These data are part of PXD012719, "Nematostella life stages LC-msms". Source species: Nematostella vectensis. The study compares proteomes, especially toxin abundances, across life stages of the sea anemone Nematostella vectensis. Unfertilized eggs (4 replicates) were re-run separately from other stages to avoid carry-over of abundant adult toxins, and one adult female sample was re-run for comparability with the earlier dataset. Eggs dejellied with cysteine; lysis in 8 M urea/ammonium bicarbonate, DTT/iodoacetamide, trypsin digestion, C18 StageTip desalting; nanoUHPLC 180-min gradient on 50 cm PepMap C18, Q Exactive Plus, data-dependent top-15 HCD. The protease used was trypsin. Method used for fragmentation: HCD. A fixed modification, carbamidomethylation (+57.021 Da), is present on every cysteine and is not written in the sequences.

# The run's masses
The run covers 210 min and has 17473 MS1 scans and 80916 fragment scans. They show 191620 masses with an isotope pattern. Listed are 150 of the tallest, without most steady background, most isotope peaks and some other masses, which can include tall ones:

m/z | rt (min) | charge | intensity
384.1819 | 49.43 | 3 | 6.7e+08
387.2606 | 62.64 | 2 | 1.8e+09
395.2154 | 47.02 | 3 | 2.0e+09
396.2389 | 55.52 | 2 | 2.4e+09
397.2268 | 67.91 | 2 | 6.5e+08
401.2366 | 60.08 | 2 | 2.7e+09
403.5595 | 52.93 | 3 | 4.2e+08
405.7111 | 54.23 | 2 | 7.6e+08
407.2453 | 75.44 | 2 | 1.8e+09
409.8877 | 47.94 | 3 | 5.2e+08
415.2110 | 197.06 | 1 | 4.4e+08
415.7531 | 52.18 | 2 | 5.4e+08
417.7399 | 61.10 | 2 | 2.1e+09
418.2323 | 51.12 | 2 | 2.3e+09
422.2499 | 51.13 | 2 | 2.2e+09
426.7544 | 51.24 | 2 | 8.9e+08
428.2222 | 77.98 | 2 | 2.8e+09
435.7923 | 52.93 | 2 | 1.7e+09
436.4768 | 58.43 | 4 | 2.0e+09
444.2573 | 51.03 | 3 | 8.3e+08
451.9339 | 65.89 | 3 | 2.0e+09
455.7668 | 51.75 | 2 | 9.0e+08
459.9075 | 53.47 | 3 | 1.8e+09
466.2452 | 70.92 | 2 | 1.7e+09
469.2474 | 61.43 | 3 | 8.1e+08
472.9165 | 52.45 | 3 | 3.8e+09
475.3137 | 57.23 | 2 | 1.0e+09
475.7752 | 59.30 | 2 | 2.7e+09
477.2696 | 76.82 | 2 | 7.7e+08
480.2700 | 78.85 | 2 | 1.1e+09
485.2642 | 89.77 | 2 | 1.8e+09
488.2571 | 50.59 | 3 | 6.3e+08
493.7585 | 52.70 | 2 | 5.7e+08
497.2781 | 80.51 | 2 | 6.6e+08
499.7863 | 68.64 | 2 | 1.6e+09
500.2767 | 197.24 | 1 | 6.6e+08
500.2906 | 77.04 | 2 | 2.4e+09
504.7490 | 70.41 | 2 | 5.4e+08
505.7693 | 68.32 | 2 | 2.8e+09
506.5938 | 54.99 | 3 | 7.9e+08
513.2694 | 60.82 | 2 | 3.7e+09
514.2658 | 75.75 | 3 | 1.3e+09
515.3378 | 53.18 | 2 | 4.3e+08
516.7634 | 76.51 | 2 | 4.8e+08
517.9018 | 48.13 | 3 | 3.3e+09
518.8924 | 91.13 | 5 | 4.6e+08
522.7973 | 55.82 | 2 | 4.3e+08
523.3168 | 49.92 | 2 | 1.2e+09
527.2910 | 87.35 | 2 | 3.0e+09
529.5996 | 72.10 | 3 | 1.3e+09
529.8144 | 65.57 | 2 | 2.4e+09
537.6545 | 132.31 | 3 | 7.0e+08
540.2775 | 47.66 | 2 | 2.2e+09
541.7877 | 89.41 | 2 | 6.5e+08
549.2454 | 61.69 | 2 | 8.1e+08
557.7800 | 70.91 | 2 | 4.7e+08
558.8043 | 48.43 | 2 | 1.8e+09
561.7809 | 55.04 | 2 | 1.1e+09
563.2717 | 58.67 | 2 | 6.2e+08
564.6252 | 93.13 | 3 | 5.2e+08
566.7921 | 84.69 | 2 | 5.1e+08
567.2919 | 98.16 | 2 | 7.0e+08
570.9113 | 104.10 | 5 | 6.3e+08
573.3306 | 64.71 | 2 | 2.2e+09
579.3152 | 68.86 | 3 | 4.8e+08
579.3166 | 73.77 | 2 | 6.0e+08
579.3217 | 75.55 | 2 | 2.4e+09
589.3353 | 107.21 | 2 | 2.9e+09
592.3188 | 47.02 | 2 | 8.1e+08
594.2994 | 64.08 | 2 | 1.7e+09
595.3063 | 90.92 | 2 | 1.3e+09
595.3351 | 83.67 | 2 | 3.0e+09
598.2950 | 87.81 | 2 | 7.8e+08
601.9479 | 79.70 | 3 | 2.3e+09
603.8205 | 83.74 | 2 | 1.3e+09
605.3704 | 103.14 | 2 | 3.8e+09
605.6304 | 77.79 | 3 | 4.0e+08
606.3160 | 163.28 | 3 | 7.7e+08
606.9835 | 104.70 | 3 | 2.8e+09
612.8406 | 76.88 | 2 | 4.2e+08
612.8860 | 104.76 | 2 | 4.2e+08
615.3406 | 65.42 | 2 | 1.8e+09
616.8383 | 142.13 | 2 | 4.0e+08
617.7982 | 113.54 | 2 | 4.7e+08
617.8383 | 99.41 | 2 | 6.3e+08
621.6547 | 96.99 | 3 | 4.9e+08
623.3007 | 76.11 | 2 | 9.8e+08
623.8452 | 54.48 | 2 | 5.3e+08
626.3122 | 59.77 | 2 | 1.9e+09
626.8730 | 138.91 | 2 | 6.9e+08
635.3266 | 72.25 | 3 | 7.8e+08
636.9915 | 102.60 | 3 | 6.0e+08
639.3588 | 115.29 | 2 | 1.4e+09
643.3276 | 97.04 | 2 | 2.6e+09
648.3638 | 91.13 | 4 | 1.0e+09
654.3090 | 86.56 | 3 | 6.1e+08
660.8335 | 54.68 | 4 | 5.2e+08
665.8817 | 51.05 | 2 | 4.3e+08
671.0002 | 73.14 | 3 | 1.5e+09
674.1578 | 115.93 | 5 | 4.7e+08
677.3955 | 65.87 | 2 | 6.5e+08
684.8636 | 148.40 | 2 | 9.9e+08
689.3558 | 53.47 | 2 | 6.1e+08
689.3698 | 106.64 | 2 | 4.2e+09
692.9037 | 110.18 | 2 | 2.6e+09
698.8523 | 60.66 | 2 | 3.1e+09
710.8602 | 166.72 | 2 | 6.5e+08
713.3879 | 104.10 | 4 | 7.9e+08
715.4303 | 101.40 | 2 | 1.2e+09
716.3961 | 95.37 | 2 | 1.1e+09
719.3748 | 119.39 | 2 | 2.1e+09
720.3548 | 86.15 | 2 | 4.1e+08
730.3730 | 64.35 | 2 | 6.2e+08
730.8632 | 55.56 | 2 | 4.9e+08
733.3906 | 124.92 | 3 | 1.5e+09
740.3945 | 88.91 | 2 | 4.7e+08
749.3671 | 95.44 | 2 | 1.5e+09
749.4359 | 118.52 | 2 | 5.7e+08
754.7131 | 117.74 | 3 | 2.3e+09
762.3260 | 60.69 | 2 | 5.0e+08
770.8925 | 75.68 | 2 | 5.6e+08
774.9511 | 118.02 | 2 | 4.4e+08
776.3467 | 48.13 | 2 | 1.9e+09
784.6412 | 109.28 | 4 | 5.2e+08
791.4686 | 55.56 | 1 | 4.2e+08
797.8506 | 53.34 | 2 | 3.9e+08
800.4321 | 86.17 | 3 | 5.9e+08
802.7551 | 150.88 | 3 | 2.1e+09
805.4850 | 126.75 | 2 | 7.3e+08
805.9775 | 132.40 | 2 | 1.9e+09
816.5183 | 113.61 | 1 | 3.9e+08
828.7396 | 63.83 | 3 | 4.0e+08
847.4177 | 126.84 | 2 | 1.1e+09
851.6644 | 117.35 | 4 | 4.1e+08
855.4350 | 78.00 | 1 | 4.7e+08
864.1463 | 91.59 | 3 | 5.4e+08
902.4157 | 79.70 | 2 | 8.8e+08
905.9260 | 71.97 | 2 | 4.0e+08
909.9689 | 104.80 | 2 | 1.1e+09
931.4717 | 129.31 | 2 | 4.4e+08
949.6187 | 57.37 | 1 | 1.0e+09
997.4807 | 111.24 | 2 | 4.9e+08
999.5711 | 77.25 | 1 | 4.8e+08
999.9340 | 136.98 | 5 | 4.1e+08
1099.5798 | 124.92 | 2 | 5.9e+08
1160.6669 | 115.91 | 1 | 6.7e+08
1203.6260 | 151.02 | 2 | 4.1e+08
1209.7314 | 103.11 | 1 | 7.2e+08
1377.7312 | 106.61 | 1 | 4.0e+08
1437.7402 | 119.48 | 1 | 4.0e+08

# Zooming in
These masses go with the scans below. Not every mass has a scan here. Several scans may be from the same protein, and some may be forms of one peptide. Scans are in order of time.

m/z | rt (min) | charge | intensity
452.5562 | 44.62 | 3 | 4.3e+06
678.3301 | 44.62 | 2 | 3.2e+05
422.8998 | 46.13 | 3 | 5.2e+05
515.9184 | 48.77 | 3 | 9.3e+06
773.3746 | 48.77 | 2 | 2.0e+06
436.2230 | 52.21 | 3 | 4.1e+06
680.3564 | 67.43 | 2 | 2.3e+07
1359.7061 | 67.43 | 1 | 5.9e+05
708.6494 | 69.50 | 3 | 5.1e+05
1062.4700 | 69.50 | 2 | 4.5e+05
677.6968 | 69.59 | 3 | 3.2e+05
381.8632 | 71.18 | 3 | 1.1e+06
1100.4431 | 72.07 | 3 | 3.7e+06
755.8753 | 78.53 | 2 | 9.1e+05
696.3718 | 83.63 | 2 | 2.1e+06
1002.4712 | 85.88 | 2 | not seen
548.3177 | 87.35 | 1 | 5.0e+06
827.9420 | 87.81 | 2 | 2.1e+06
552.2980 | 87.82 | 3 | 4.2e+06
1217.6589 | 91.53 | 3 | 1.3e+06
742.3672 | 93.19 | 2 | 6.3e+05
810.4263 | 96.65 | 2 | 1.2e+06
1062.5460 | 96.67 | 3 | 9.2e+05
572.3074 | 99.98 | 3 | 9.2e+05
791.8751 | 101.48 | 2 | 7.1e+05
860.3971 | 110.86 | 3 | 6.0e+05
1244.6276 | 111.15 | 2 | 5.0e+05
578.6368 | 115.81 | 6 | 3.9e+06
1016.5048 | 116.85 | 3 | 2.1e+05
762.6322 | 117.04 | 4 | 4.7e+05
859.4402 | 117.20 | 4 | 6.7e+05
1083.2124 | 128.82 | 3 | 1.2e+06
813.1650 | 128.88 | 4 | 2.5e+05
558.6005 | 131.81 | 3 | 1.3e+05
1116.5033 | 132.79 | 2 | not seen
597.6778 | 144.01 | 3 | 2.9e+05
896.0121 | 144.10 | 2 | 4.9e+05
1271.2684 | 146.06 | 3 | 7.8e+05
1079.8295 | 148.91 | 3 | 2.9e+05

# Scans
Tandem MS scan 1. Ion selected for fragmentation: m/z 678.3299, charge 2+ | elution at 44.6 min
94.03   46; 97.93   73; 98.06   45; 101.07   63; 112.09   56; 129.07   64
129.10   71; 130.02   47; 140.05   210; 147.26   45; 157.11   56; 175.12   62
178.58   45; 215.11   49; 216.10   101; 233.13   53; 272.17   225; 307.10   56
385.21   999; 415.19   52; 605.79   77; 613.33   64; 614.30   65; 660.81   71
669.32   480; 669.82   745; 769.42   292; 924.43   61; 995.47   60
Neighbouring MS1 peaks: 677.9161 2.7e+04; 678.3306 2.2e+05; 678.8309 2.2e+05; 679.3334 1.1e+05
Proposed peptide: GASQAGDHFGRPR (98%)
Source protein: Transgelin (NEMVEDRAFT_v1g161196, A7RPC0)
What each peak is: 101.07 = a2; 112.09 = R-NH3 immonium; 129.07 = b2; 157.11 = y1-H2O; 175.12 = y1; 216.10 = b3; 272.17 = y2; 385.21 = y6++; 415.19 = b5; 605.79 = y11-NH3++; 614.30 = y11++; 669.32 = parent-H2O++; 669.82 = parent-NH3++; 769.42 = y6; 995.47 = y9-NH3

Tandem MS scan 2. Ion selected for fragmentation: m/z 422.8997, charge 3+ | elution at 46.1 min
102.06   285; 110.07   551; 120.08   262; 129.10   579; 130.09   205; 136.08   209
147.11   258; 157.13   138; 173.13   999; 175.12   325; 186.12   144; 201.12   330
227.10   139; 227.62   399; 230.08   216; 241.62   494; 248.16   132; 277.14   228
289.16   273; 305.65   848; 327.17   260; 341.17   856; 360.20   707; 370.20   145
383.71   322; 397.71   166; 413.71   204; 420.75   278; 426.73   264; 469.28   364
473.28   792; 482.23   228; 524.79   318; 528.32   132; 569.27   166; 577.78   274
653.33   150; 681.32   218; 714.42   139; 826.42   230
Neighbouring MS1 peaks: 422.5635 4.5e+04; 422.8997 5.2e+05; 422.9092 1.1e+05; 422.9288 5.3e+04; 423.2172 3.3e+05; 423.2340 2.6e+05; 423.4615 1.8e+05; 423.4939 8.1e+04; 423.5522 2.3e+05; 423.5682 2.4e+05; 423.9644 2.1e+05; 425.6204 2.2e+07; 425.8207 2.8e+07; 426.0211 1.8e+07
Proposed peptide: RMGHAGAIIAGGR (99%)
Source protein: Succinate--CoA ligase [ADP/GDP-forming] subunit alpha, mitochondrial (NEMVEDRAFT_v1g246109, A7SLY9)
What each peak is: 110.07 = H immonium; 175.12 = y1; 241.62 = b4++; 277.14 = b5++; 289.16 = y3; 305.65 = b6++; 341.17 = b7++; 360.20 = y4; 397.71 = b8++; 473.28 = y5; 482.23 = b4; 653.33 = a7; 681.32 = b7; 714.42 = y8

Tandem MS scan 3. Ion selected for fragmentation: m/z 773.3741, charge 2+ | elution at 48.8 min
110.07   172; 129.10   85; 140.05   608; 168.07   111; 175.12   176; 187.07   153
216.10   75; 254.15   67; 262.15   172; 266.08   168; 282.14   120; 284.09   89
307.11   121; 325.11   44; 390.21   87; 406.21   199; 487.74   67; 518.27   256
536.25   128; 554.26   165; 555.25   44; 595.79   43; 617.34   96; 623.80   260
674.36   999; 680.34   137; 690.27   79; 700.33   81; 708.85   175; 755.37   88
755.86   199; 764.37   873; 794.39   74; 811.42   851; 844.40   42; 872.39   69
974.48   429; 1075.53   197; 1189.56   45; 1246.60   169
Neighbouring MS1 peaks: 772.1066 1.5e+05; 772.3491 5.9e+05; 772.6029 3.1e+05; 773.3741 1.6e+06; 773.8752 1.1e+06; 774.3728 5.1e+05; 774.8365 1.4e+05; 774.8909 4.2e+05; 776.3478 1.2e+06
Proposed peptide: EGLGNTYHGVQQSR (99%)
Source protein: Uncharacterized protein (NEMVEDRAFT_v1g119021, A7SI28)
What each peak is: 110.07 = H immonium; 175.12 = y1; 187.07 = b2; 216.10 = int NT; 262.15 = y2; 282.14 = b3-H2O; 390.21 = y3; 406.21 = y7++; 487.74 = y8++; 518.27 = y4; 554.26 = b6-H2O; 617.34 = y5; 623.80 = y11++; 674.36 = y6; 680.34 = y12++; 708.85 = y13++; 764.37 = parent-H2O++; 794.39 = y7-NH3; 811.42 = y7; 844.40 = a8; 872.39 = b8; 974.48 = y8; 1075.53 = y9; 1189.56 = y10; 1246.60 = y11

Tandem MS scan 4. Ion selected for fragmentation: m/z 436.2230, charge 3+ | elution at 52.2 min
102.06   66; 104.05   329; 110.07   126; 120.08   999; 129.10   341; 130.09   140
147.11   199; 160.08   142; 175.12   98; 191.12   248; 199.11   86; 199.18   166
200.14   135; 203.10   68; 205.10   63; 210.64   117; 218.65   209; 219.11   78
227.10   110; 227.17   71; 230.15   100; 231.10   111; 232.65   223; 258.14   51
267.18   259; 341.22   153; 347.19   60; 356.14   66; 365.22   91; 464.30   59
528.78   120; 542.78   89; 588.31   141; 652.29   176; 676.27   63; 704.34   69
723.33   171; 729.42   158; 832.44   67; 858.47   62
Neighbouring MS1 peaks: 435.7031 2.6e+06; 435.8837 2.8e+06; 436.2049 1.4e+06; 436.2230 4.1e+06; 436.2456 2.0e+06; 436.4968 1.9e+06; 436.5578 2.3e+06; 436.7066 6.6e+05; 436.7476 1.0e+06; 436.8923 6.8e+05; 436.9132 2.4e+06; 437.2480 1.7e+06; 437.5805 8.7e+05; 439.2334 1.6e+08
Proposed peptide: MTELKDEIAEK (99%)
Source protein: Prefoldin subunit 4 (NEMVEDRAFT_v1g174565, A7SUS0)
What each peak is: 102.06 = E immonium; 104.05 = M immonium; 129.10 = y1-H2O; 130.09 = y1-NH3; 147.11 = y1; 205.10 = a2; 258.14 = y2-H2O; 347.19 = y3; 528.78 = y9-H2O++; 588.31 = y10++; 704.34 = y6; 832.44 = y7

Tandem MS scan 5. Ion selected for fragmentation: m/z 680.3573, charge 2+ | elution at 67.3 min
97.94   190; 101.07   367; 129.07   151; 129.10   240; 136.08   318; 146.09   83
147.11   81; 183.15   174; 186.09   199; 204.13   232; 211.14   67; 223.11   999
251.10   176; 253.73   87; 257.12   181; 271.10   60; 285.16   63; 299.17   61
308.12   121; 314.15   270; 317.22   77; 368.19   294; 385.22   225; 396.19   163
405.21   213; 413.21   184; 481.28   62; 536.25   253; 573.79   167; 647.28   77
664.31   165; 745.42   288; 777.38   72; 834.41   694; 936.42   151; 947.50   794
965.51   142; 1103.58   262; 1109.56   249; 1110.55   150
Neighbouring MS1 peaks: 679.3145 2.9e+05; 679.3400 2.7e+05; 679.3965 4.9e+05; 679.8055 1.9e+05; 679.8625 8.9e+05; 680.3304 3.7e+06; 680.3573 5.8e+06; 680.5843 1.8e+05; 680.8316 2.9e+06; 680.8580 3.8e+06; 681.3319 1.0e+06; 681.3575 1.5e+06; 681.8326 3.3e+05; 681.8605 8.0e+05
Proposed peptide: AGQGVIGLQMGSNK (99%)
Source protein: Transgelin (NEMVEDRAFT_v1g161196, A7RPC0)
What each peak is: 101.07 = a2; 129.07 = b2; 129.10 = y1-H2O; 147.11 = y1; 186.09 = int GQ; 257.12 = b3; 285.16 = int QGV; 299.17 = int GLQ; 314.15 = b4; 385.22 = a5; 396.19 = b5-NH3; 405.21 = y4; 413.21 = b5; 536.25 = y5; 647.28 = y6-NH3; 664.31 = y6; 834.41 = y8; 947.50 = y9; 1103.58 = y11

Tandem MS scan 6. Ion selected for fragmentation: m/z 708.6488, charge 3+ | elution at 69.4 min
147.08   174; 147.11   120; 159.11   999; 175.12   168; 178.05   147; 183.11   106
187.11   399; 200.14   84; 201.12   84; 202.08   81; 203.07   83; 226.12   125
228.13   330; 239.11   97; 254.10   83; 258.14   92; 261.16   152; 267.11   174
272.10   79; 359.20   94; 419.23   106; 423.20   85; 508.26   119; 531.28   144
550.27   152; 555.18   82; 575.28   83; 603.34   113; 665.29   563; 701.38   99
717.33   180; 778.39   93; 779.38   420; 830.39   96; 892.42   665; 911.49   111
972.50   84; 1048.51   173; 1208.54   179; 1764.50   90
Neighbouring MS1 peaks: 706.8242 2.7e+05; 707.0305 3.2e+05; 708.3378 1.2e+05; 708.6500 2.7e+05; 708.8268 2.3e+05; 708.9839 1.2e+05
Proposed peptide: SVTDSNSPQCGVNLDMSANK (99%)
Source protein: Right handed beta helix domain-containing protein (NEMVEDRAFT_v1g170503, A7SGU4)
What each peak is: 147.11 = y1; 159.11 = a2; 183.11 = int VT-H2O; 187.11 = b2; 200.14 = int NL-CO; 201.12 = int VT; 202.08 = int SN; 203.07 = int DS; 226.12 = int PQ; 228.13 = int NL; 261.16 = y2; 419.23 = y4; 550.27 = y5; 665.29 = y6; 717.33 = y13++; 778.39 = y7; 892.42 = y8; 1048.51 = y10; 1208.54 = y11

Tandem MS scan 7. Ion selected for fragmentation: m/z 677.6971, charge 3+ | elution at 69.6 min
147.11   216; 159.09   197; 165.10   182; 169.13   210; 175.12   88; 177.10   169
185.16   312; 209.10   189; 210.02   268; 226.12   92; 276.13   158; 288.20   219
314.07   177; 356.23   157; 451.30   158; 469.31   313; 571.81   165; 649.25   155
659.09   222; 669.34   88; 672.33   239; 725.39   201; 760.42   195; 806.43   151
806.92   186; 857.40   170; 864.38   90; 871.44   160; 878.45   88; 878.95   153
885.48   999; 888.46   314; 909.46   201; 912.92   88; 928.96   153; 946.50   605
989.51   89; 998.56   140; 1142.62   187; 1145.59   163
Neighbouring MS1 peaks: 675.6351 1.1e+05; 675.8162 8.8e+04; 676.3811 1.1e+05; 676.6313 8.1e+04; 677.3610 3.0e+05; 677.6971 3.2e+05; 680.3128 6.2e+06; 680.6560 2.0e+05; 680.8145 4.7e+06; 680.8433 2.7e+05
Proposed peptide: VIKDNGFNPVWNEEIKK selected as M+1 (90%)
Source protein: Phosphoinositide phospholipase C (NEMVEDRAFT_v1g114299, A7SDH9)
What each peak is: 147.11 = y1; 159.09 = W immonium; 185.16 = a2; 571.81 = y9++; 760.42 = y6; 871.44 = b8-NH3; 878.45 = b15++; 878.95 = b15++ iso1; 888.46 = b8; 909.46 = y15++; 946.50 = y7; 1142.62 = y9

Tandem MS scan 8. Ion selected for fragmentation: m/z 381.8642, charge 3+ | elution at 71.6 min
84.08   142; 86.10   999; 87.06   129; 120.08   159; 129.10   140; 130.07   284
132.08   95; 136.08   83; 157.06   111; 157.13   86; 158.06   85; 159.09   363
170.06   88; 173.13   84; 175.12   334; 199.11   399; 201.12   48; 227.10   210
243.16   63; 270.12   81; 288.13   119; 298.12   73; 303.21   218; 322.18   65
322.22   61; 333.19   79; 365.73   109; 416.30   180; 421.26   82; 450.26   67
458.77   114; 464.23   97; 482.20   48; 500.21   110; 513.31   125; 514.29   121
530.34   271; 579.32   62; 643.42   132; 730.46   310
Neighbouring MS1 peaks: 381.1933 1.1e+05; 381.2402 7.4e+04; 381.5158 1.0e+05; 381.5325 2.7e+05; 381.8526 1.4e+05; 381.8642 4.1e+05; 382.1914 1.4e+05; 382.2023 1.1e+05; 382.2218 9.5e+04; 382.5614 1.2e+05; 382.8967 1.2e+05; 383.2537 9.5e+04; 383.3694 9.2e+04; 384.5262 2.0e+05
Proposed peptide: unassigned

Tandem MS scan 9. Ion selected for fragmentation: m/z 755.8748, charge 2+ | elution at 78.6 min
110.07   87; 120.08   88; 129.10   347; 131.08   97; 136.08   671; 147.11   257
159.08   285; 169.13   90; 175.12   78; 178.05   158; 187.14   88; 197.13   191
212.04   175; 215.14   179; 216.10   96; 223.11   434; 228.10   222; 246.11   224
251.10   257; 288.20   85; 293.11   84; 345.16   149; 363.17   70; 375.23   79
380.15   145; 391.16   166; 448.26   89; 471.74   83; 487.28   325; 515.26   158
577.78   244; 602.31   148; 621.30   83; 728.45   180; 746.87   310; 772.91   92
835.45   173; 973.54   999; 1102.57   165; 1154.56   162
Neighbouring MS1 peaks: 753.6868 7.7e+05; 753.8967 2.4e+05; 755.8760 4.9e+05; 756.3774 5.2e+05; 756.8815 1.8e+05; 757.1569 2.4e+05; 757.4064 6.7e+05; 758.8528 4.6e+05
Proposed peptide: SASYEPVETVAMVK (90%)
Source protein: Ammonium transporter (NEMVEDRAFT_v1g173932, A7SSQ4)
What each peak is: 129.10 = y1-H2O; 131.08 = a2; 136.08 = Y immonium; 147.11 = y1; 159.08 = b2; 169.13 = int PV-CO; 197.13 = int PV; 223.11 = int SY-CO; 228.10 = b3-H2O; 246.11 = b3; 251.10 = int SY; 293.11 = int YE; 380.15 = int SYE; 391.16 = b4-H2O; 448.26 = y4; 487.28 = y9++; 746.87 = parent-H2O++; 973.54 = y9; 1102.57 = y10

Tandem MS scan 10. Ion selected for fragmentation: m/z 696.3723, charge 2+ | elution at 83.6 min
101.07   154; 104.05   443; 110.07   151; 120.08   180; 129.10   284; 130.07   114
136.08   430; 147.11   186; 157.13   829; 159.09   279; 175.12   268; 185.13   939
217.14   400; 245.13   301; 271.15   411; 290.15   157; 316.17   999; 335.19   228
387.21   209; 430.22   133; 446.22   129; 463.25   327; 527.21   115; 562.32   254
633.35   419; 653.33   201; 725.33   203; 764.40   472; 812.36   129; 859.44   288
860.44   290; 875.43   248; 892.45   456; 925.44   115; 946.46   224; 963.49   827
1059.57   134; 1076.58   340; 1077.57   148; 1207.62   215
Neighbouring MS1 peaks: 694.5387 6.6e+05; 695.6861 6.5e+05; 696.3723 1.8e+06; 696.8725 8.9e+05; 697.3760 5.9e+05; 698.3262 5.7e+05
Proposed peptide: AIMLAQMAVQTSK (99%)
Source protein: Vesicle-fusing ATPase (NEMVEDRAFT_v1g171134, A7SJ74)
What each peak is: 101.07 = Q immonium; 104.05 = M immonium; 129.10 = y1-H2O; 147.11 = y1; 157.13 = a2; 185.13 = b2; 217.14 = int IM-CO; 245.13 = int IM; 316.17 = b3; 335.19 = y3; 446.22 = y4-NH3; 463.25 = y4; 562.32 = y5; 633.35 = y6; 764.40 = y7; 875.43 = y8-NH3; 892.45 = y8; 946.46 = y9-NH3; 963.49 = y9; 1076.58 = y10; 1207.62 = y11

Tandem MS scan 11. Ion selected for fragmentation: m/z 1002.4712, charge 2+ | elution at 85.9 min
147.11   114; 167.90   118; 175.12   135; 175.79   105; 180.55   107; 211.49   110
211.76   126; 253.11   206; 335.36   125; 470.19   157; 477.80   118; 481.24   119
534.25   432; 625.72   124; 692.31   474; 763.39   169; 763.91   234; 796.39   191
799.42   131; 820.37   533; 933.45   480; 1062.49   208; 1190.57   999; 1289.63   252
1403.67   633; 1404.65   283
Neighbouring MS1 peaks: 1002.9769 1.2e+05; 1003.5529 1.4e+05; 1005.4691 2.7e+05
Proposed peptide: EGVDSLNVQELQSACQAR (90%)
Source protein: Mitochondrial proton/calcium exchanger protein (NEMVEDRAFT_v1g20815, A7RZB3)
What each peak is: 175.12 = y1; 470.19 = b5-H2O; 534.25 = y4; 692.31 = y6; 796.39 = b8-H2O; 820.37 = y7; 933.45 = y8; 1062.49 = y9; 1190.57 = y10; 1289.63 = y11; 1403.67 = y12

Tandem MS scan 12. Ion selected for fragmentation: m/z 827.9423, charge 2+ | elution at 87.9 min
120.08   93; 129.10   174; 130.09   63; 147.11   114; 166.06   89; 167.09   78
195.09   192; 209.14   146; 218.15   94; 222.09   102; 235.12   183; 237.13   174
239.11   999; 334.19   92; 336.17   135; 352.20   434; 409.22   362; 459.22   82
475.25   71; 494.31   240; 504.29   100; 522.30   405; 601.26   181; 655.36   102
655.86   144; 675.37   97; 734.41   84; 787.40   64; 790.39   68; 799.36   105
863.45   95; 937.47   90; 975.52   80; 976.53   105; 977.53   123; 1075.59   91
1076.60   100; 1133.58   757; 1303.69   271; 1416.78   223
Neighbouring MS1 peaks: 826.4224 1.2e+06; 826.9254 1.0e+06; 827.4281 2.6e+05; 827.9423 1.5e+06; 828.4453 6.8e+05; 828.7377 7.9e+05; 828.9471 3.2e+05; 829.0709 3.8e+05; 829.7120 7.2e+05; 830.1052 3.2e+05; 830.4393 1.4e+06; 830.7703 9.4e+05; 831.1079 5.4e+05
Proposed peptide: THLGLPVFDTVQEAK (99%)
Source protein: Succinate--CoA ligase [ADP/GDP-forming] subunit alpha, mitochondrial (NEMVEDRAFT_v1g246109, A7SLY9)
What each peak is: 120.08 = F immonium; 129.10 = y1-H2O; 130.09 = y1-NH3; 147.11 = y1; 218.15 = y2; 239.11 = b2; 334.19 = b3-H2O; 352.20 = b3; 409.22 = b4; 459.22 = int PVFD; 475.25 = y4; 494.31 = a5; 504.29 = b5-H2O; 522.30 = b5; 675.37 = y6; 790.39 = y7; 937.47 = y8; 1133.58 = y10; 1303.69 = y12; 1416.78 = y13

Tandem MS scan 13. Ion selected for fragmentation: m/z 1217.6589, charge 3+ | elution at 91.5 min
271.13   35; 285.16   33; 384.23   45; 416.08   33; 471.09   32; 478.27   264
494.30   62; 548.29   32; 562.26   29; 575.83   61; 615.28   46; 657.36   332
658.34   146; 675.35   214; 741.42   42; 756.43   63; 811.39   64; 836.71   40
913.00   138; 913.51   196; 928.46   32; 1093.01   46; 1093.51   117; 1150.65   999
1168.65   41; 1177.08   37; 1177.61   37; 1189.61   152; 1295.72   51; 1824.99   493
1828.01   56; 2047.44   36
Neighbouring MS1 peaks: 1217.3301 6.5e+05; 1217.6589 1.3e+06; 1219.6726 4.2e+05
Proposed peptide: not identified

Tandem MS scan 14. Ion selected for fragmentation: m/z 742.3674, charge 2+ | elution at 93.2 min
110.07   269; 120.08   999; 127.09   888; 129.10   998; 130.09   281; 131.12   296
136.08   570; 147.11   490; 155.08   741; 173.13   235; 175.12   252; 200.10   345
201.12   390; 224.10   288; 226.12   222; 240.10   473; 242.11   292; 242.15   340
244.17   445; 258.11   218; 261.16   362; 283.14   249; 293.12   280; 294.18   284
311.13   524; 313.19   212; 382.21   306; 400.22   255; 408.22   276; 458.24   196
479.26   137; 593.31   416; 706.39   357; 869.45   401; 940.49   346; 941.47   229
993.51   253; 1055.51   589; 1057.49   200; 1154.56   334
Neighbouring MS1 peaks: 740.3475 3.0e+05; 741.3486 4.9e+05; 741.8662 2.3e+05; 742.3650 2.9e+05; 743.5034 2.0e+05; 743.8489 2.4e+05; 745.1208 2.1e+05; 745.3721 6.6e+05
Proposed peptide: GPSSVDAYINAFNK selected as M+1 (99%)
Source protein: Phosphoinositide phospholipase C (NEMVEDRAFT_v1g114299, A7SDH9)
What each peak is: 120.08 = F immonium; 127.09 = a2; 129.10 = y1-H2O; 130.09 = y1-NH3; 136.08 = Y immonium; 147.11 = y1; 155.08 = b2; 224.10 = b3-H2O; 242.11 = b3; 261.16 = y2; 311.13 = b4-H2O; 408.22 = y3; 479.26 = y4; 593.31 = y5; 706.39 = y6; 869.45 = y7; 940.49 = y8; 1055.51 = y9; 1057.49 = b11-H2O

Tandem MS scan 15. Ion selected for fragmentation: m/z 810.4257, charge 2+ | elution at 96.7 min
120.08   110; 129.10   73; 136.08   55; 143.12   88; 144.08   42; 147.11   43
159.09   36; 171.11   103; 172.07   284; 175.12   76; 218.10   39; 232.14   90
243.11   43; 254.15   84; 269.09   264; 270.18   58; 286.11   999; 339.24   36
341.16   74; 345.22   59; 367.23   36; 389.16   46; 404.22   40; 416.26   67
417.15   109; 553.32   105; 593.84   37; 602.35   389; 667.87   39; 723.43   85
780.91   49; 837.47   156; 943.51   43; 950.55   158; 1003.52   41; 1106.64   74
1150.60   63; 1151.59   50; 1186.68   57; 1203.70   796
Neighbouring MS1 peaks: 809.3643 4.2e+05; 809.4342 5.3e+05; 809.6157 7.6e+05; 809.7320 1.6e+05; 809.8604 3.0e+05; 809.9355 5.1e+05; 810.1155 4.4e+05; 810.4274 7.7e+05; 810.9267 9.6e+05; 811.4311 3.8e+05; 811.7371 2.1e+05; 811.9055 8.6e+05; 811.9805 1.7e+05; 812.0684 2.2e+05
Proposed peptide: (carb)-QNMPGVINGIHALGR (90%)
Source protein: Transgelin (NEMVEDRAFT_v1g161196, A7RPC0)
What each peak is: 143.12 = int GI-CO; 144.08 = a1; 171.11 = int GI; 172.07 = b1; 175.12 = y1; 232.14 = y2; 254.15 = int PGV; 269.09 = b2-NH3; 270.18 = int GVI; 286.11 = b2; 345.22 = y3; 367.23 = int PGVI; 389.16 = a3; 416.26 = y4; 417.15 = b3; 553.32 = y5; 593.84 = y12-NH3++; 602.35 = y12++; 667.87 = y13++; 723.43 = y7; 837.47 = y8; 950.55 = y9; 1106.64 = y11; 1203.70 = y12

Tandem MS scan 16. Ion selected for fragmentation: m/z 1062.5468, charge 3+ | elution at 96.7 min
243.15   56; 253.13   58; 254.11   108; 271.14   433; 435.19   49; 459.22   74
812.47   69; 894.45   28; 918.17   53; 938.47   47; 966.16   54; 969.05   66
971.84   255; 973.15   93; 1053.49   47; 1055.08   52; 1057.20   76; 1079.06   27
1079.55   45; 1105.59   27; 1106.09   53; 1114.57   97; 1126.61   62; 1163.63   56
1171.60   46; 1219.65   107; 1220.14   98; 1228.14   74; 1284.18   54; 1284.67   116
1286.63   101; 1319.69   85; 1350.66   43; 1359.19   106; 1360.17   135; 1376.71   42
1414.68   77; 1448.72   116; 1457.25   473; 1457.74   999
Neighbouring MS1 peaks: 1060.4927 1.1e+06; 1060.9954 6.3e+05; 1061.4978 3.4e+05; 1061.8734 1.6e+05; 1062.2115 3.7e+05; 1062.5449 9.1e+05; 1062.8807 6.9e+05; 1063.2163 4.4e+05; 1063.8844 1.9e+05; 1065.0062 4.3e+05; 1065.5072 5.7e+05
Proposed peptide: AAEYLAENNTGDNAKPVVSFIAGVTAPPGRR (90%)
Source protein: Succinate--CoA ligase [ADP/GDP-forming] subunit alpha, mitochondrial (NEMVEDRAFT_v1g246109, A7SLY9)
What each peak is: 254.11 = b3-H2O; 435.19 = b4; 812.47 = y16++; 969.05 = y19++; 1055.08 = y21++; 1105.59 = y22++; 1106.09 = y22++ iso1; 1219.65 = y24++; 1284.18 = y25++; 1284.67 = y25++ iso1; 1319.69 = y26++; 1457.74 = y28++

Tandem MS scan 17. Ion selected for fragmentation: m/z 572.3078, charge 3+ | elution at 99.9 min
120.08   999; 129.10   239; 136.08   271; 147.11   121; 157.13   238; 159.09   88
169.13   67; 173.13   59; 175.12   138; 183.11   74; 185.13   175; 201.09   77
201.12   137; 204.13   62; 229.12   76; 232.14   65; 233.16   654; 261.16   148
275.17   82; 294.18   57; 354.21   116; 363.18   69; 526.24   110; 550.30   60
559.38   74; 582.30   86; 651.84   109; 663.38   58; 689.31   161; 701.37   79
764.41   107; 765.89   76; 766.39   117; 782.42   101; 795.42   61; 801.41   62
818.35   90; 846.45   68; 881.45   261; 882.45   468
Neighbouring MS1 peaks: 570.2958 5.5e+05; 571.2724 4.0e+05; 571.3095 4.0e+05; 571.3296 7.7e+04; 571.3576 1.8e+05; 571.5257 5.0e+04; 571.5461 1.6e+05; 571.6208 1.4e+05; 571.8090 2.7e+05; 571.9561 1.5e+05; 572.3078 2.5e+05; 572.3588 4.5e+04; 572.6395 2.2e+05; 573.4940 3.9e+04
Proposed peptide: LAEVVDELEKWQAGK (99%)
Source protein: Ethylmalonyl-CoA decarboxylase (NEMVEDRAFT_v1g227269, A7SJU2)
What each peak is: 129.10 = y1-H2O; 147.11 = y1; 157.13 = a2; 159.09 = W immonium; 185.13 = b2; 204.13 = y2; 275.17 = y3; 651.84 = y11++; 701.37 = y12++; 765.89 = y13++; 766.39 = y13++ iso1; 801.41 = y14++; 846.45 = y7

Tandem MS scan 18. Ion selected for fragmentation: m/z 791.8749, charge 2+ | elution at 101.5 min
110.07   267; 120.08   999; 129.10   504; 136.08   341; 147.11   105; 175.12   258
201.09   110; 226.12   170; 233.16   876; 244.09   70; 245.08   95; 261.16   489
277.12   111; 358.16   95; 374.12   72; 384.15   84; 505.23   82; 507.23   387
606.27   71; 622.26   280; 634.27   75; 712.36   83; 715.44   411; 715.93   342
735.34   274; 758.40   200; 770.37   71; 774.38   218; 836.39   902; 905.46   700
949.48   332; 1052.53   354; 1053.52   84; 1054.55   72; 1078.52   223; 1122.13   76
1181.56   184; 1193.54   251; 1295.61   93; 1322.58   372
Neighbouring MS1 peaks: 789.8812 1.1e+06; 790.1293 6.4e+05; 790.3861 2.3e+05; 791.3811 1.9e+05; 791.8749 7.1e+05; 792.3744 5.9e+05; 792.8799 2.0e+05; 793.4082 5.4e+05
Proposed peptide: LFEDEITLDNMSR (99%)
Source protein: Mitochondrial proton/calcium exchanger protein (NEMVEDRAFT_v1g20815, A7RZB3)
What each peak is: 120.08 = F immonium; 175.12 = y1; 233.16 = a2; 245.08 = int ED; 261.16 = b2; 277.12 = int FE; 358.16 = int DEI; 374.12 = int EDE; 505.23 = b4; 507.23 = y4; 606.27 = a5; 622.26 = y5; 634.27 = b5; 735.34 = y6; 836.39 = y7; 949.48 = y8; 1078.52 = y9; 1193.54 = y10; 1322.58 = y11

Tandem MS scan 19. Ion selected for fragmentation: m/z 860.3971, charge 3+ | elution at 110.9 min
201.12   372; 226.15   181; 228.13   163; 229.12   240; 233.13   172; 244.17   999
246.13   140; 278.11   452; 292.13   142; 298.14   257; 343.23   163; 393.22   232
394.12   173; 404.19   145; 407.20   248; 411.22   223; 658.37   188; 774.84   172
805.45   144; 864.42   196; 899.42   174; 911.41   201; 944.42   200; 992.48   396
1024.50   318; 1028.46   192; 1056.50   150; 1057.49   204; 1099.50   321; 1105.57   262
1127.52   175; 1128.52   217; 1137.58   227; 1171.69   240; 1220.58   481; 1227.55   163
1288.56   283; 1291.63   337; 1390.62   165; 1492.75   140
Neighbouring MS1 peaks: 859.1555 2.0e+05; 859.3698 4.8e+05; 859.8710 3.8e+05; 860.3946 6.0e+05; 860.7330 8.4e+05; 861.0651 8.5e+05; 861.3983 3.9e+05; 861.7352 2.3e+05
Proposed peptide: YNLGSPVACNLYQAEYDDYVPK (90%)
Source protein: Phosphatidylethanolamine-binding protein 1 (NEMVEDRAFT_v1g127212, A7SQ87)
What each peak is: 226.15 = y2-H2O; 244.17 = y2; 278.11 = b2; 343.23 = y3; 394.12 = int YDD; 899.42 = y7; 1028.46 = y8; 1057.49 = y18-H2O++; 1227.55 = y10; 1390.62 = y11

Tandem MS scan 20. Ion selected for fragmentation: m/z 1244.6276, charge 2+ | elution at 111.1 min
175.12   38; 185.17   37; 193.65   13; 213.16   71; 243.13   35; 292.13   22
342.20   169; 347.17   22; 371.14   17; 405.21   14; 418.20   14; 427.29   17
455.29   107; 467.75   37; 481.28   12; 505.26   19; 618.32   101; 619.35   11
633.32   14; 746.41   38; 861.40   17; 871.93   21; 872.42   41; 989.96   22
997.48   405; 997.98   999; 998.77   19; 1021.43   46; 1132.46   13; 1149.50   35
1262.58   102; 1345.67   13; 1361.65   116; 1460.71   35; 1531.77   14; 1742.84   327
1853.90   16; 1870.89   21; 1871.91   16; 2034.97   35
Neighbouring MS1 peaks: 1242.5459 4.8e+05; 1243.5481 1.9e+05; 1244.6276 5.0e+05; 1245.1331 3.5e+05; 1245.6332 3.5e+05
Proposed peptide: VIEIYQPNAVVLQCGADSLAGDR (99%)
Source protein: histone deacetylase (NEMVEDRAFT_v1g79092, A7RFA3)
What each peak is: 175.12 = y1; 185.17 = a2; 213.16 = b2; 243.13 = int IE; 292.13 = int YQ; 342.20 = b3; 347.17 = y3; 405.21 = int IYQ; 418.20 = y4; 427.29 = a4; 455.29 = b4; 481.28 = int PNAVV; 618.32 = y6; 746.41 = b6; 861.40 = y9; 871.93 = y17++; 1021.43 = y10; 1132.46 = y11-NH3; 1149.50 = y11; 1262.58 = y12; 1361.65 = y13; 1460.71 = y14; 1531.77 = y15; 1742.84 = y17; 1853.90 = b17-NH3; 1870.89 = y18

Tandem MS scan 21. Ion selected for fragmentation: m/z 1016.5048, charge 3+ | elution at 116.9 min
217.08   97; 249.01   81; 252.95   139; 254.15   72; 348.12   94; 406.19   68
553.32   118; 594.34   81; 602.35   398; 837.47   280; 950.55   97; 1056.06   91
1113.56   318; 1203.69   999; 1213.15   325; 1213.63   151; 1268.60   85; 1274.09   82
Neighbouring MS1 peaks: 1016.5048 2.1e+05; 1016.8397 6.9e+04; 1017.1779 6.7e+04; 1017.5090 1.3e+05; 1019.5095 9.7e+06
Compared with scan 15, the neutral mass is about 1427.66 Da heavier. Shared peaks include scan 15's y5, y8, y9, y12 and y12++.
Proposed peptide: TDMFQTVDLYEKQNMPGVINGIHALGR (90%)
Source protein: Transgelin (NEMVEDRAFT_v1g161196, A7RPC0)
What each peak is: 217.08 = b2; 348.12 = b3; 553.32 = y5; 602.35 = y12++; 837.47 = y8; 950.55 = y9; 1203.69 = y12; 1213.15 = y22++

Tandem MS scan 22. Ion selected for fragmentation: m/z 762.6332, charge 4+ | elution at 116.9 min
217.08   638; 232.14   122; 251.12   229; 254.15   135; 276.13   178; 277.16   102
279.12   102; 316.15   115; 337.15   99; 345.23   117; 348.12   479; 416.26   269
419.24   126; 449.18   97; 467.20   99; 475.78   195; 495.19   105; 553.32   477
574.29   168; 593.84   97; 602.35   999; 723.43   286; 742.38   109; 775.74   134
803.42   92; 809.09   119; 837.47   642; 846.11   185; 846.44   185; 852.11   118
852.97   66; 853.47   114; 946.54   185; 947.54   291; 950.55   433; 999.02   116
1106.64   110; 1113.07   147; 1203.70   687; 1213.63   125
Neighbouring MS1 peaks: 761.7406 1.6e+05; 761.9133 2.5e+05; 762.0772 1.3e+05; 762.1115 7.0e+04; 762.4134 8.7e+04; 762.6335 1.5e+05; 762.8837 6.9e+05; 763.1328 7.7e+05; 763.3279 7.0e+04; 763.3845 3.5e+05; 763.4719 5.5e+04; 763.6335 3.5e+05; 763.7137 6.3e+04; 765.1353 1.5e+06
Same neutral mass as scan 21, in a different charge state and at about the same time. Recurring here: that scan's b2, b3, y5, y8, y9, y12 and y12++.
Proposed peptide: TDMFQTVDLYEKQNMPGVINGIHALGR (99%)
Source protein: Transgelin (NEMVEDRAFT_v1g161196, A7RPC0)
What each peak is: 217.08 = b2; 232.14 = y2; 251.12 = int MF-CO; 254.15 = int PGV; 276.13 = int FQ; 277.16 = y5++; 279.12 = int MF; 316.15 = int TVD; 345.23 = y3; 348.12 = b3; 416.26 = y4; 419.24 = y8++; 467.20 = a4; 475.78 = y9++; 495.19 = b4; 553.32 = y5; 593.84 = y12-NH3++; 602.35 = y12++; 723.43 = y7; 742.38 = y20+++; 809.09 = y22+++; 837.47 = y8; 852.97 = y16++; 853.47 = y16++ iso1; 950.55 = y9; 999.02 = y18++; 1106.64 = y11; 1113.07 = y20++; 1203.70 = y12

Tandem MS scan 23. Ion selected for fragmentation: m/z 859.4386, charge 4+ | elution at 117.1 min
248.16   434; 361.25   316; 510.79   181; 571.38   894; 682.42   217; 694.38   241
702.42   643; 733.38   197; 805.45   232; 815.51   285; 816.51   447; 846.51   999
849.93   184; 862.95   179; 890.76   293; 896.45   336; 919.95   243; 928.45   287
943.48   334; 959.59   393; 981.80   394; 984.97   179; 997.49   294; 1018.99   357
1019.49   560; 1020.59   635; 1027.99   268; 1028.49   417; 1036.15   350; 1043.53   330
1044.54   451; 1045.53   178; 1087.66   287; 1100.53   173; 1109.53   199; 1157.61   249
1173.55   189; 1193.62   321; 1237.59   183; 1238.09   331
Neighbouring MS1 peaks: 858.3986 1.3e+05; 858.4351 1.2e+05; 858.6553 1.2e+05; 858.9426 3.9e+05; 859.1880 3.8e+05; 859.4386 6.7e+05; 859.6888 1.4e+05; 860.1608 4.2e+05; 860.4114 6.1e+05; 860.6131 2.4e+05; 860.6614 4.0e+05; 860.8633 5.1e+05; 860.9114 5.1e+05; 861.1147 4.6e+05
Proposed peptide: GKYYAVNFPLRDGIEDESYQQIFQPIITK selected as M+2 (40%); else GKYYAVNFPLRDGIEDESYQ(deam)QIFQPIITK selected as M+1 (30%); else GKYYAVNFPLRDGIEDESYQQ(deam)IFQPIITK selected as M+1 (15%)
The 1 Da shift has two readings: isotope or deamidation.
Source protein: histone deacetylase (NEMVEDRAFT_v1g79092, A7RFA3)
What each peak is (top candidate): 248.16 = y2; 361.25 = y3; 571.38 = y5; 682.42 = y6-NH3; 846.51 = y7; 919.95 = b16++; 959.59 = y8; 1018.99 = b18-H2O++; 1019.49 = b18-NH3++; 1027.99 = b18++; 1028.49 = b18++ iso1; 1087.66 = y9; 1100.53 = b19-H2O++; 1109.53 = b19++; 1173.55 = b20++; 1237.59 = b21++; 1238.09 = b21++ iso1

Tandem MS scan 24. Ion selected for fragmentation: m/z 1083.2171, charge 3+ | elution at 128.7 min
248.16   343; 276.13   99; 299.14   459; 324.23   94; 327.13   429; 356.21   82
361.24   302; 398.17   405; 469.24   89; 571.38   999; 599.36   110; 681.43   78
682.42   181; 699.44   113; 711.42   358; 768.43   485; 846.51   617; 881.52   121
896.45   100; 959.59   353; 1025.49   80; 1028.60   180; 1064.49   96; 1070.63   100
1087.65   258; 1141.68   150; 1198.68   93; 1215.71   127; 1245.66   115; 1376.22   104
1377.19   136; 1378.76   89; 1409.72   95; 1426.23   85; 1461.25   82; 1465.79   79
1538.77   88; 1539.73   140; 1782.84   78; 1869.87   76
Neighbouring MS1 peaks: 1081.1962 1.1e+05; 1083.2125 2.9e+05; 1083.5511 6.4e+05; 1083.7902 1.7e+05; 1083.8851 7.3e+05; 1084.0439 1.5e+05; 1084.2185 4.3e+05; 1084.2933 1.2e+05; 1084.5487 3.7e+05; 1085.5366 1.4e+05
Proposed peptide: YYAVNFPLRDGIEDESYQQIFQPIITK (99%)
Source protein: histone deacetylase (NEMVEDRAFT_v1g79092, A7RFA3)
What each peak is: 248.16 = y2; 276.13 = int FQ; 299.14 = a2; 324.23 = int PII; 327.13 = b2; 361.24 = y3; 398.17 = b3; 571.38 = y5; 599.36 = y10-H2O++; 681.43 = y6-H2O; 682.42 = y6-NH3; 699.44 = y6; 846.51 = y7; 959.59 = y8; 1070.63 = y9-NH3; 1087.65 = y9; 1198.68 = y10-NH3; 1215.71 = y10; 1245.66 = y21++; 1376.22 = y23++; 1378.76 = y11; 1409.72 = b12; 1461.25 = y25++; 1465.79 = y12; 1538.77 = b13; 1782.84 = b15; 1869.87 = b16

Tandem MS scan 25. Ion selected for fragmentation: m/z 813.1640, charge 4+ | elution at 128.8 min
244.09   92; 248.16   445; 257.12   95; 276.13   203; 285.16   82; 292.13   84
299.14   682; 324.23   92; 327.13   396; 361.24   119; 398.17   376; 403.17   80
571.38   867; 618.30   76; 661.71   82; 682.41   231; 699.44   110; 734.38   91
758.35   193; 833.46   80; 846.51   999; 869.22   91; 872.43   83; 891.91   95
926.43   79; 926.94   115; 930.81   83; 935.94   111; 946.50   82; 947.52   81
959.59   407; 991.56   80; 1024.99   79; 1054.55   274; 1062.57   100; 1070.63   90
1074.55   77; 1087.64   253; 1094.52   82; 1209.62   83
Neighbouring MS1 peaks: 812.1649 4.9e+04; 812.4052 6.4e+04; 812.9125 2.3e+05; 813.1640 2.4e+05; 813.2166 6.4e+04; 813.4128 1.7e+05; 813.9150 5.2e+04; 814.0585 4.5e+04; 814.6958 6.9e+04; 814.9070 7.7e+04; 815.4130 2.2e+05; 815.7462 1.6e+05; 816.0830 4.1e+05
Proposed peptide: YYAVNFPLRDGIEDESYQQIFQPIITK selected as M+2 (90%)
Source protein: histone deacetylase (NEMVEDRAFT_v1g79092, A7RFA3)
What each peak is: 248.16 = y2; 257.12 = int QQ; 276.13 = int FQ; 285.16 = int AVN; 292.13 = int YQ; 299.14 = a2; 324.23 = int PII; 327.13 = b2; 361.24 = y3; 398.17 = b3; 571.38 = y5; 682.41 = y6-NH3; 699.44 = y6; 758.35 = b6; 846.51 = y7; 891.91 = b15++; 926.43 = b16-H2O++; 926.94 = b16-H2O++ iso1; 959.59 = y8; 1070.63 = y9-NH3; 1087.64 = y9

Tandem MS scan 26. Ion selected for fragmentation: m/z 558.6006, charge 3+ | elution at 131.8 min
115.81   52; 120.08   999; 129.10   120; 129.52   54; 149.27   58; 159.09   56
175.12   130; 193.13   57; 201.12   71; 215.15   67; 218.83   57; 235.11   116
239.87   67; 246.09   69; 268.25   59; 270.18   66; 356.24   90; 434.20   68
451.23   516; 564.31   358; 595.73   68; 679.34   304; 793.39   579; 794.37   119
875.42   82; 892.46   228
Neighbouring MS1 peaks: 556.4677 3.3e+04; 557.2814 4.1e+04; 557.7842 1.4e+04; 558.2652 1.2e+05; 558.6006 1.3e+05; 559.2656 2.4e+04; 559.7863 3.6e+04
Proposed peptide: no confident match

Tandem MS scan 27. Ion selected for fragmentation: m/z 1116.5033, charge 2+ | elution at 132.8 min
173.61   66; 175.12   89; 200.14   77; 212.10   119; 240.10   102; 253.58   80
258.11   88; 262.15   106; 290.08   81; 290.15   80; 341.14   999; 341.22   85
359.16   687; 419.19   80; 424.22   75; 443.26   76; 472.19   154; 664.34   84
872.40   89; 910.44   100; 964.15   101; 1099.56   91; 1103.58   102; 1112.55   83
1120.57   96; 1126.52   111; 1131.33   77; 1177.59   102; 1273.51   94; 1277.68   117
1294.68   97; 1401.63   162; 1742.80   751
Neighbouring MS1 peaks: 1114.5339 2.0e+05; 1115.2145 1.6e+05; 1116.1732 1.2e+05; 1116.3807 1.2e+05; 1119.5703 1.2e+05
Proposed peptide: (ac)-SQTMPMIFQTDNLTYEDR (99%)
Source protein: Right handed beta helix domain-containing protein (NEMVEDRAFT_v1g170503, A7SGU4)
What each peak is: 175.12 = y1; 240.10 = b2-H2O; 258.11 = b2; 290.15 = y2; 341.14 = b3-H2O; 359.16 = b3; 419.19 = y3; 472.19 = b4-H2O; 910.44 = y7; 1126.52 = y9; 1401.63 = y11; 1742.80 = y14

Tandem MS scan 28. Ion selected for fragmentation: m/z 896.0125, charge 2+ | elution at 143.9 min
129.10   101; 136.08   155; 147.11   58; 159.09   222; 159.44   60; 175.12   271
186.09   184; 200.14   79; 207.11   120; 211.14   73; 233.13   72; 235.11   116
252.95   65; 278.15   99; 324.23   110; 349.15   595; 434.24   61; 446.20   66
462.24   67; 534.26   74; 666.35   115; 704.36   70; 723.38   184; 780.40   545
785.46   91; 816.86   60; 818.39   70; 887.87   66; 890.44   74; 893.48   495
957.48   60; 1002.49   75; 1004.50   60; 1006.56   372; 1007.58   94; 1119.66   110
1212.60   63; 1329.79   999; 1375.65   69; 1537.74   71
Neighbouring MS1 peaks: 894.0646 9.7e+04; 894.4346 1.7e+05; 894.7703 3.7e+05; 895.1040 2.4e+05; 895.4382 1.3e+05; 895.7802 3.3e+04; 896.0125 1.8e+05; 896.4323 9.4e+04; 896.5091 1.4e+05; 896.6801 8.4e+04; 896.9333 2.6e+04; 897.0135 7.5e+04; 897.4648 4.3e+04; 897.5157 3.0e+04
Proposed peptide: SFNLPLLILGGGGYTIR (99%)
Source protein: histone deacetylase (NEMVEDRAFT_v1g79092, A7RFA3)
What each peak is: 136.08 = Y immonium; 175.12 = y1; 207.11 = a2; 211.14 = int LP; 235.11 = b2; 324.23 = int LPL; 349.15 = b3; 434.24 = a4; 462.24 = b4; 666.35 = y6; 723.38 = y7; 780.40 = y8; 785.46 = b7; 893.48 = y9; 1006.56 = y10; 1119.66 = y11; 1329.79 = y13

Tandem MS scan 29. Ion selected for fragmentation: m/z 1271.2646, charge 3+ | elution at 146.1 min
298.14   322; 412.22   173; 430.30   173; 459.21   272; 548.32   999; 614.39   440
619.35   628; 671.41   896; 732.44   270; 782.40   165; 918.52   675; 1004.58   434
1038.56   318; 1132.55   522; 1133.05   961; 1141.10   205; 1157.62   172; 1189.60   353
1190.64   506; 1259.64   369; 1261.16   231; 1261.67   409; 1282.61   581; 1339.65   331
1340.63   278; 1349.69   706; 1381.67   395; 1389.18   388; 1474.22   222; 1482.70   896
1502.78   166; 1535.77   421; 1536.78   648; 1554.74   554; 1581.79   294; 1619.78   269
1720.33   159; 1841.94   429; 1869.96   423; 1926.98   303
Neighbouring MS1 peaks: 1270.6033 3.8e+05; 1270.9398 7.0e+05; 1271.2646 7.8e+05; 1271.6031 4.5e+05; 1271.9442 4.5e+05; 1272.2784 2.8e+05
Proposed peptide: LEESLMCGLVDGELPN(deam)DKDLVTSCTDWLAPYLR selected as M+1 (90%)
Source protein: Ethylmalonyl-CoA decarboxylase (NEMVEDRAFT_v1g227269, A7SJU2)
What each peak is: 459.21 = b4; 548.32 = y4; 619.35 = y5; 732.44 = y6; 918.52 = y7; 1132.55 = b10; 1133.05 = y19++; 1189.60 = y20++; 1282.61 = y22++; 1381.67 = y11; 1482.70 = y12; 1554.74 = y27++; 1581.79 = y13; 1720.33 = y30++

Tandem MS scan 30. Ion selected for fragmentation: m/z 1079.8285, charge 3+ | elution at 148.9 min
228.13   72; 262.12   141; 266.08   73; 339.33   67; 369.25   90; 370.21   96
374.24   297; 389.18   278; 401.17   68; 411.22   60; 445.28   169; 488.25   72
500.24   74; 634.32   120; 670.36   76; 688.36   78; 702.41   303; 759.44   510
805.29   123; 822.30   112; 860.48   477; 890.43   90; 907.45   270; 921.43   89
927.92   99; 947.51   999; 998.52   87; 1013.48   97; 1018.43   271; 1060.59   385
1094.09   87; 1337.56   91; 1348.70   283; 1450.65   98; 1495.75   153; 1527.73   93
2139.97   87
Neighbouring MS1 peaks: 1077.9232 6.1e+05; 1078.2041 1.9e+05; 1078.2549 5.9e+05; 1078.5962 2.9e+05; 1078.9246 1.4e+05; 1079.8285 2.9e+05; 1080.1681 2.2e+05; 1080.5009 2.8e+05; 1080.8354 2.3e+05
Proposed peptide: FNVGEDCPVFDGLYEFCQLSTGGSIAGAVK (90%)
Source protein: histone deacetylase (NEMVEDRAFT_v1g79092, A7RFA3)
What each peak is: 228.13 = int GAV; 262.12 = b2; 374.24 = y4; 401.17 = int VGED; 445.28 = y5; 702.41 = y8; 759.44 = y9; 805.29 = b7-NH3; 822.30 = b7; 860.48 = y10; 947.51 = y11; 1018.43 = b9; 1060.59 = y12; 1337.56 = b12; 1348.70 = y14; 1450.65 = b13; 1495.75 = y15

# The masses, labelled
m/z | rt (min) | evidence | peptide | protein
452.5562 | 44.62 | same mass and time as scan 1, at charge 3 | GASQAGDHFGRPR | Transgelin (A7RPC0)
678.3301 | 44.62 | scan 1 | GASQAGDHFGRPR | Transgelin (A7RPC0)
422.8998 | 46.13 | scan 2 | RMGHAGAIIAGGR | Succinate--CoA ligase [ADP/GDP-forming] subunit alpha, mitochondrial (A7SLY9)
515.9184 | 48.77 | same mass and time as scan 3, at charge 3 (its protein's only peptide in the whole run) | EGLGNTYHGVQQSR | Uncharacterized protein (A7SI28) (rests on one peptide)
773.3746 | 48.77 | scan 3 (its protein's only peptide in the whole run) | EGLGNTYHGVQQSR | Uncharacterized protein (A7SI28) (rests on one peptide)
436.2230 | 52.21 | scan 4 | MTELKDEIAEK | Prefoldin subunit 4 (A7SUS0)
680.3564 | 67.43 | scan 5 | AGQGVIGLQMGSNK | Transgelin (A7RPC0)
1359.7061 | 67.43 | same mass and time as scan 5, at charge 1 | AGQGVIGLQMGSNK | Transgelin (A7RPC0)
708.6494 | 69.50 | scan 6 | SVTDSNSPQCGVNLDMSANK | Right handed beta helix domain-containing protein (A7SGU4)
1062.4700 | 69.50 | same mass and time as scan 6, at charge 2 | SVTDSNSPQCGVNLDMSANK | Right handed beta helix domain-containing protein (A7SGU4)
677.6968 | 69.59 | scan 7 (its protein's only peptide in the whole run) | VIKDNGFNPVWNEEIKK selected as M+1 | Phosphoinositide phospholipase C (A7SDH9) (rests on one peptide)
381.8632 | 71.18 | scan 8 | unknown | -
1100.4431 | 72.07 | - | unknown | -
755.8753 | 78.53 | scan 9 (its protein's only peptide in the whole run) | SASYEPVETVAMVK | Ammonium transporter (A7SSQ4) (rests on one peptide)
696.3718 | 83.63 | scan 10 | AIMLAQMAVQTSK | Vesicle-fusing ATPase (A7SJ74)
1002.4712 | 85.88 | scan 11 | EGVDSLNVQELQSACQAR | Mitochondrial proton/calcium exchanger protein (A7RZB3)
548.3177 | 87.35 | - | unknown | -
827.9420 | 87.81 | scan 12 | THLGLPVFDTVQEAK | Succinate--CoA ligase [ADP/GDP-forming] subunit alpha, mitochondrial (A7SLY9)
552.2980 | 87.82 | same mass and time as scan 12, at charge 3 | THLGLPVFDTVQEAK | Succinate--CoA ligase [ADP/GDP-forming] subunit alpha, mitochondrial (A7SLY9)
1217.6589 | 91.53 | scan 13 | unknown | -
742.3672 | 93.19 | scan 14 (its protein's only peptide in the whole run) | GPSSVDAYINAFNK selected as M+1 | Phosphoinositide phospholipase C (A7SDH9) (rests on one peptide)
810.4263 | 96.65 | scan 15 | (carb)-QNMPGVINGIHALGR | Transgelin (A7RPC0)
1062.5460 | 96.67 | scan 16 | AAEYLAENNTGDNAKPVVSFIAGVTAPPGRR | Succinate--CoA ligase [ADP/GDP-forming] subunit alpha, mitochondrial (A7SLY9)
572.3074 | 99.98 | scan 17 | LAEVVDELEKWQAGK | Ethylmalonyl-CoA decarboxylase (A7SJU2)
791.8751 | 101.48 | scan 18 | LFEDEITLDNMSR | Mitochondrial proton/calcium exchanger protein (A7RZB3)
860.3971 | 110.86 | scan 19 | YNLGSPVACNLYQAEYDDYVPK | Phosphatidylethanolamine-binding protein 1 (A7SQ87)
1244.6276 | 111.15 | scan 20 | VIEIYQPNAVVLQCGADSLAGDR | histone deacetylase (A7RFA3)
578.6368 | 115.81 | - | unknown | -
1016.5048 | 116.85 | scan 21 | TDMFQTVDLYEKQNMPGVINGIHALGR | Transgelin (A7RPC0)
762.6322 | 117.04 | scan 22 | TDMFQTVDLYEKQNMPGVINGIHALGR | Transgelin (A7RPC0)
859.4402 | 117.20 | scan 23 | GKYYAVNFPLRDGIEDESYQQIFQPIITK selected as M+2 (uncertain) | histone deacetylase (A7RFA3)
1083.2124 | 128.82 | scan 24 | YYAVNFPLRDGIEDESYQQIFQPIITK | histone deacetylase (A7RFA3)
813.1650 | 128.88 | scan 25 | YYAVNFPLRDGIEDESYQQIFQPIITK selected as M+2 | histone deacetylase (A7RFA3)
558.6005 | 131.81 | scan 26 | unknown | -
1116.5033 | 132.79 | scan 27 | (ac)-SQTMPMIFQTDNLTYEDR | Right handed beta helix domain-containing protein (A7SGU4)
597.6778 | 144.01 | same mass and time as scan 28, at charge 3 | SFNLPLLILGGGGYTIR | histone deacetylase (A7RFA3)
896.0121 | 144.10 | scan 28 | SFNLPLLILGGGGYTIR | histone deacetylase (A7RFA3)
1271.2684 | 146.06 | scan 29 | LEESLMCGLVDGELPN(deam)DKDLVTSCTDWLAPYLR selected as M+1 | Ethylmalonyl-CoA decarboxylase (A7SJU2)
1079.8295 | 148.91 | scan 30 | FNVGEDCPVFDGLYEFCQLSTGGSIAGAVK | histone deacetylase (A7RFA3)

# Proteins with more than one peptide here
- Scans 1, 5, 15, 21 and 22: 4 peptides of Transgelin (NEMVEDRAFT_v1g161196, A7RPC0). These scans cover residues 103-129 and 160-186 of its 195 residues.
- Scans 2, 12 and 16: 3 peptides of Succinate--CoA ligase [ADP/GDP-forming] subunit alpha, mitochondrial (NEMVEDRAFT_v1g246109, A7SLY9). These scans cover residues 74-88 and 246-288 of its 331 residues.
- Scans 6 and 27: 2 peptides of Right handed beta helix domain-containing protein (NEMVEDRAFT_v1g170503, A7SGU4). These scans cover residues 2-19 and 513-532 of its 552 residues.
- Scans 7 and 14: 2 peptides of Phosphoinositide phospholipase C (NEMVEDRAFT_v1g114299, A7SDH9). These scans cover residues 233-246 and 586-602 of its 665 residues.
- Scans 11 and 18: 2 peptides of Mitochondrial proton/calcium exchanger protein (NEMVEDRAFT_v1g20815, A7RZB3). These scans cover residues 167-179 and 221-238 of its 548 residues.
- Scans 17 and 29: 2 peptides of Ethylmalonyl-CoA decarboxylase (NEMVEDRAFT_v1g227269, A7SJU2). These scans cover residues 18-32 and 152-184 of its 236 residues.
- Scans 20, 23, 24, 25, 28 and 30: 5 peptides of histone deacetylase (NEMVEDRAFT_v1g79092, A7RFA3). These scans cover residues 95-124, 220-271 and 291-307 of its 442 residues.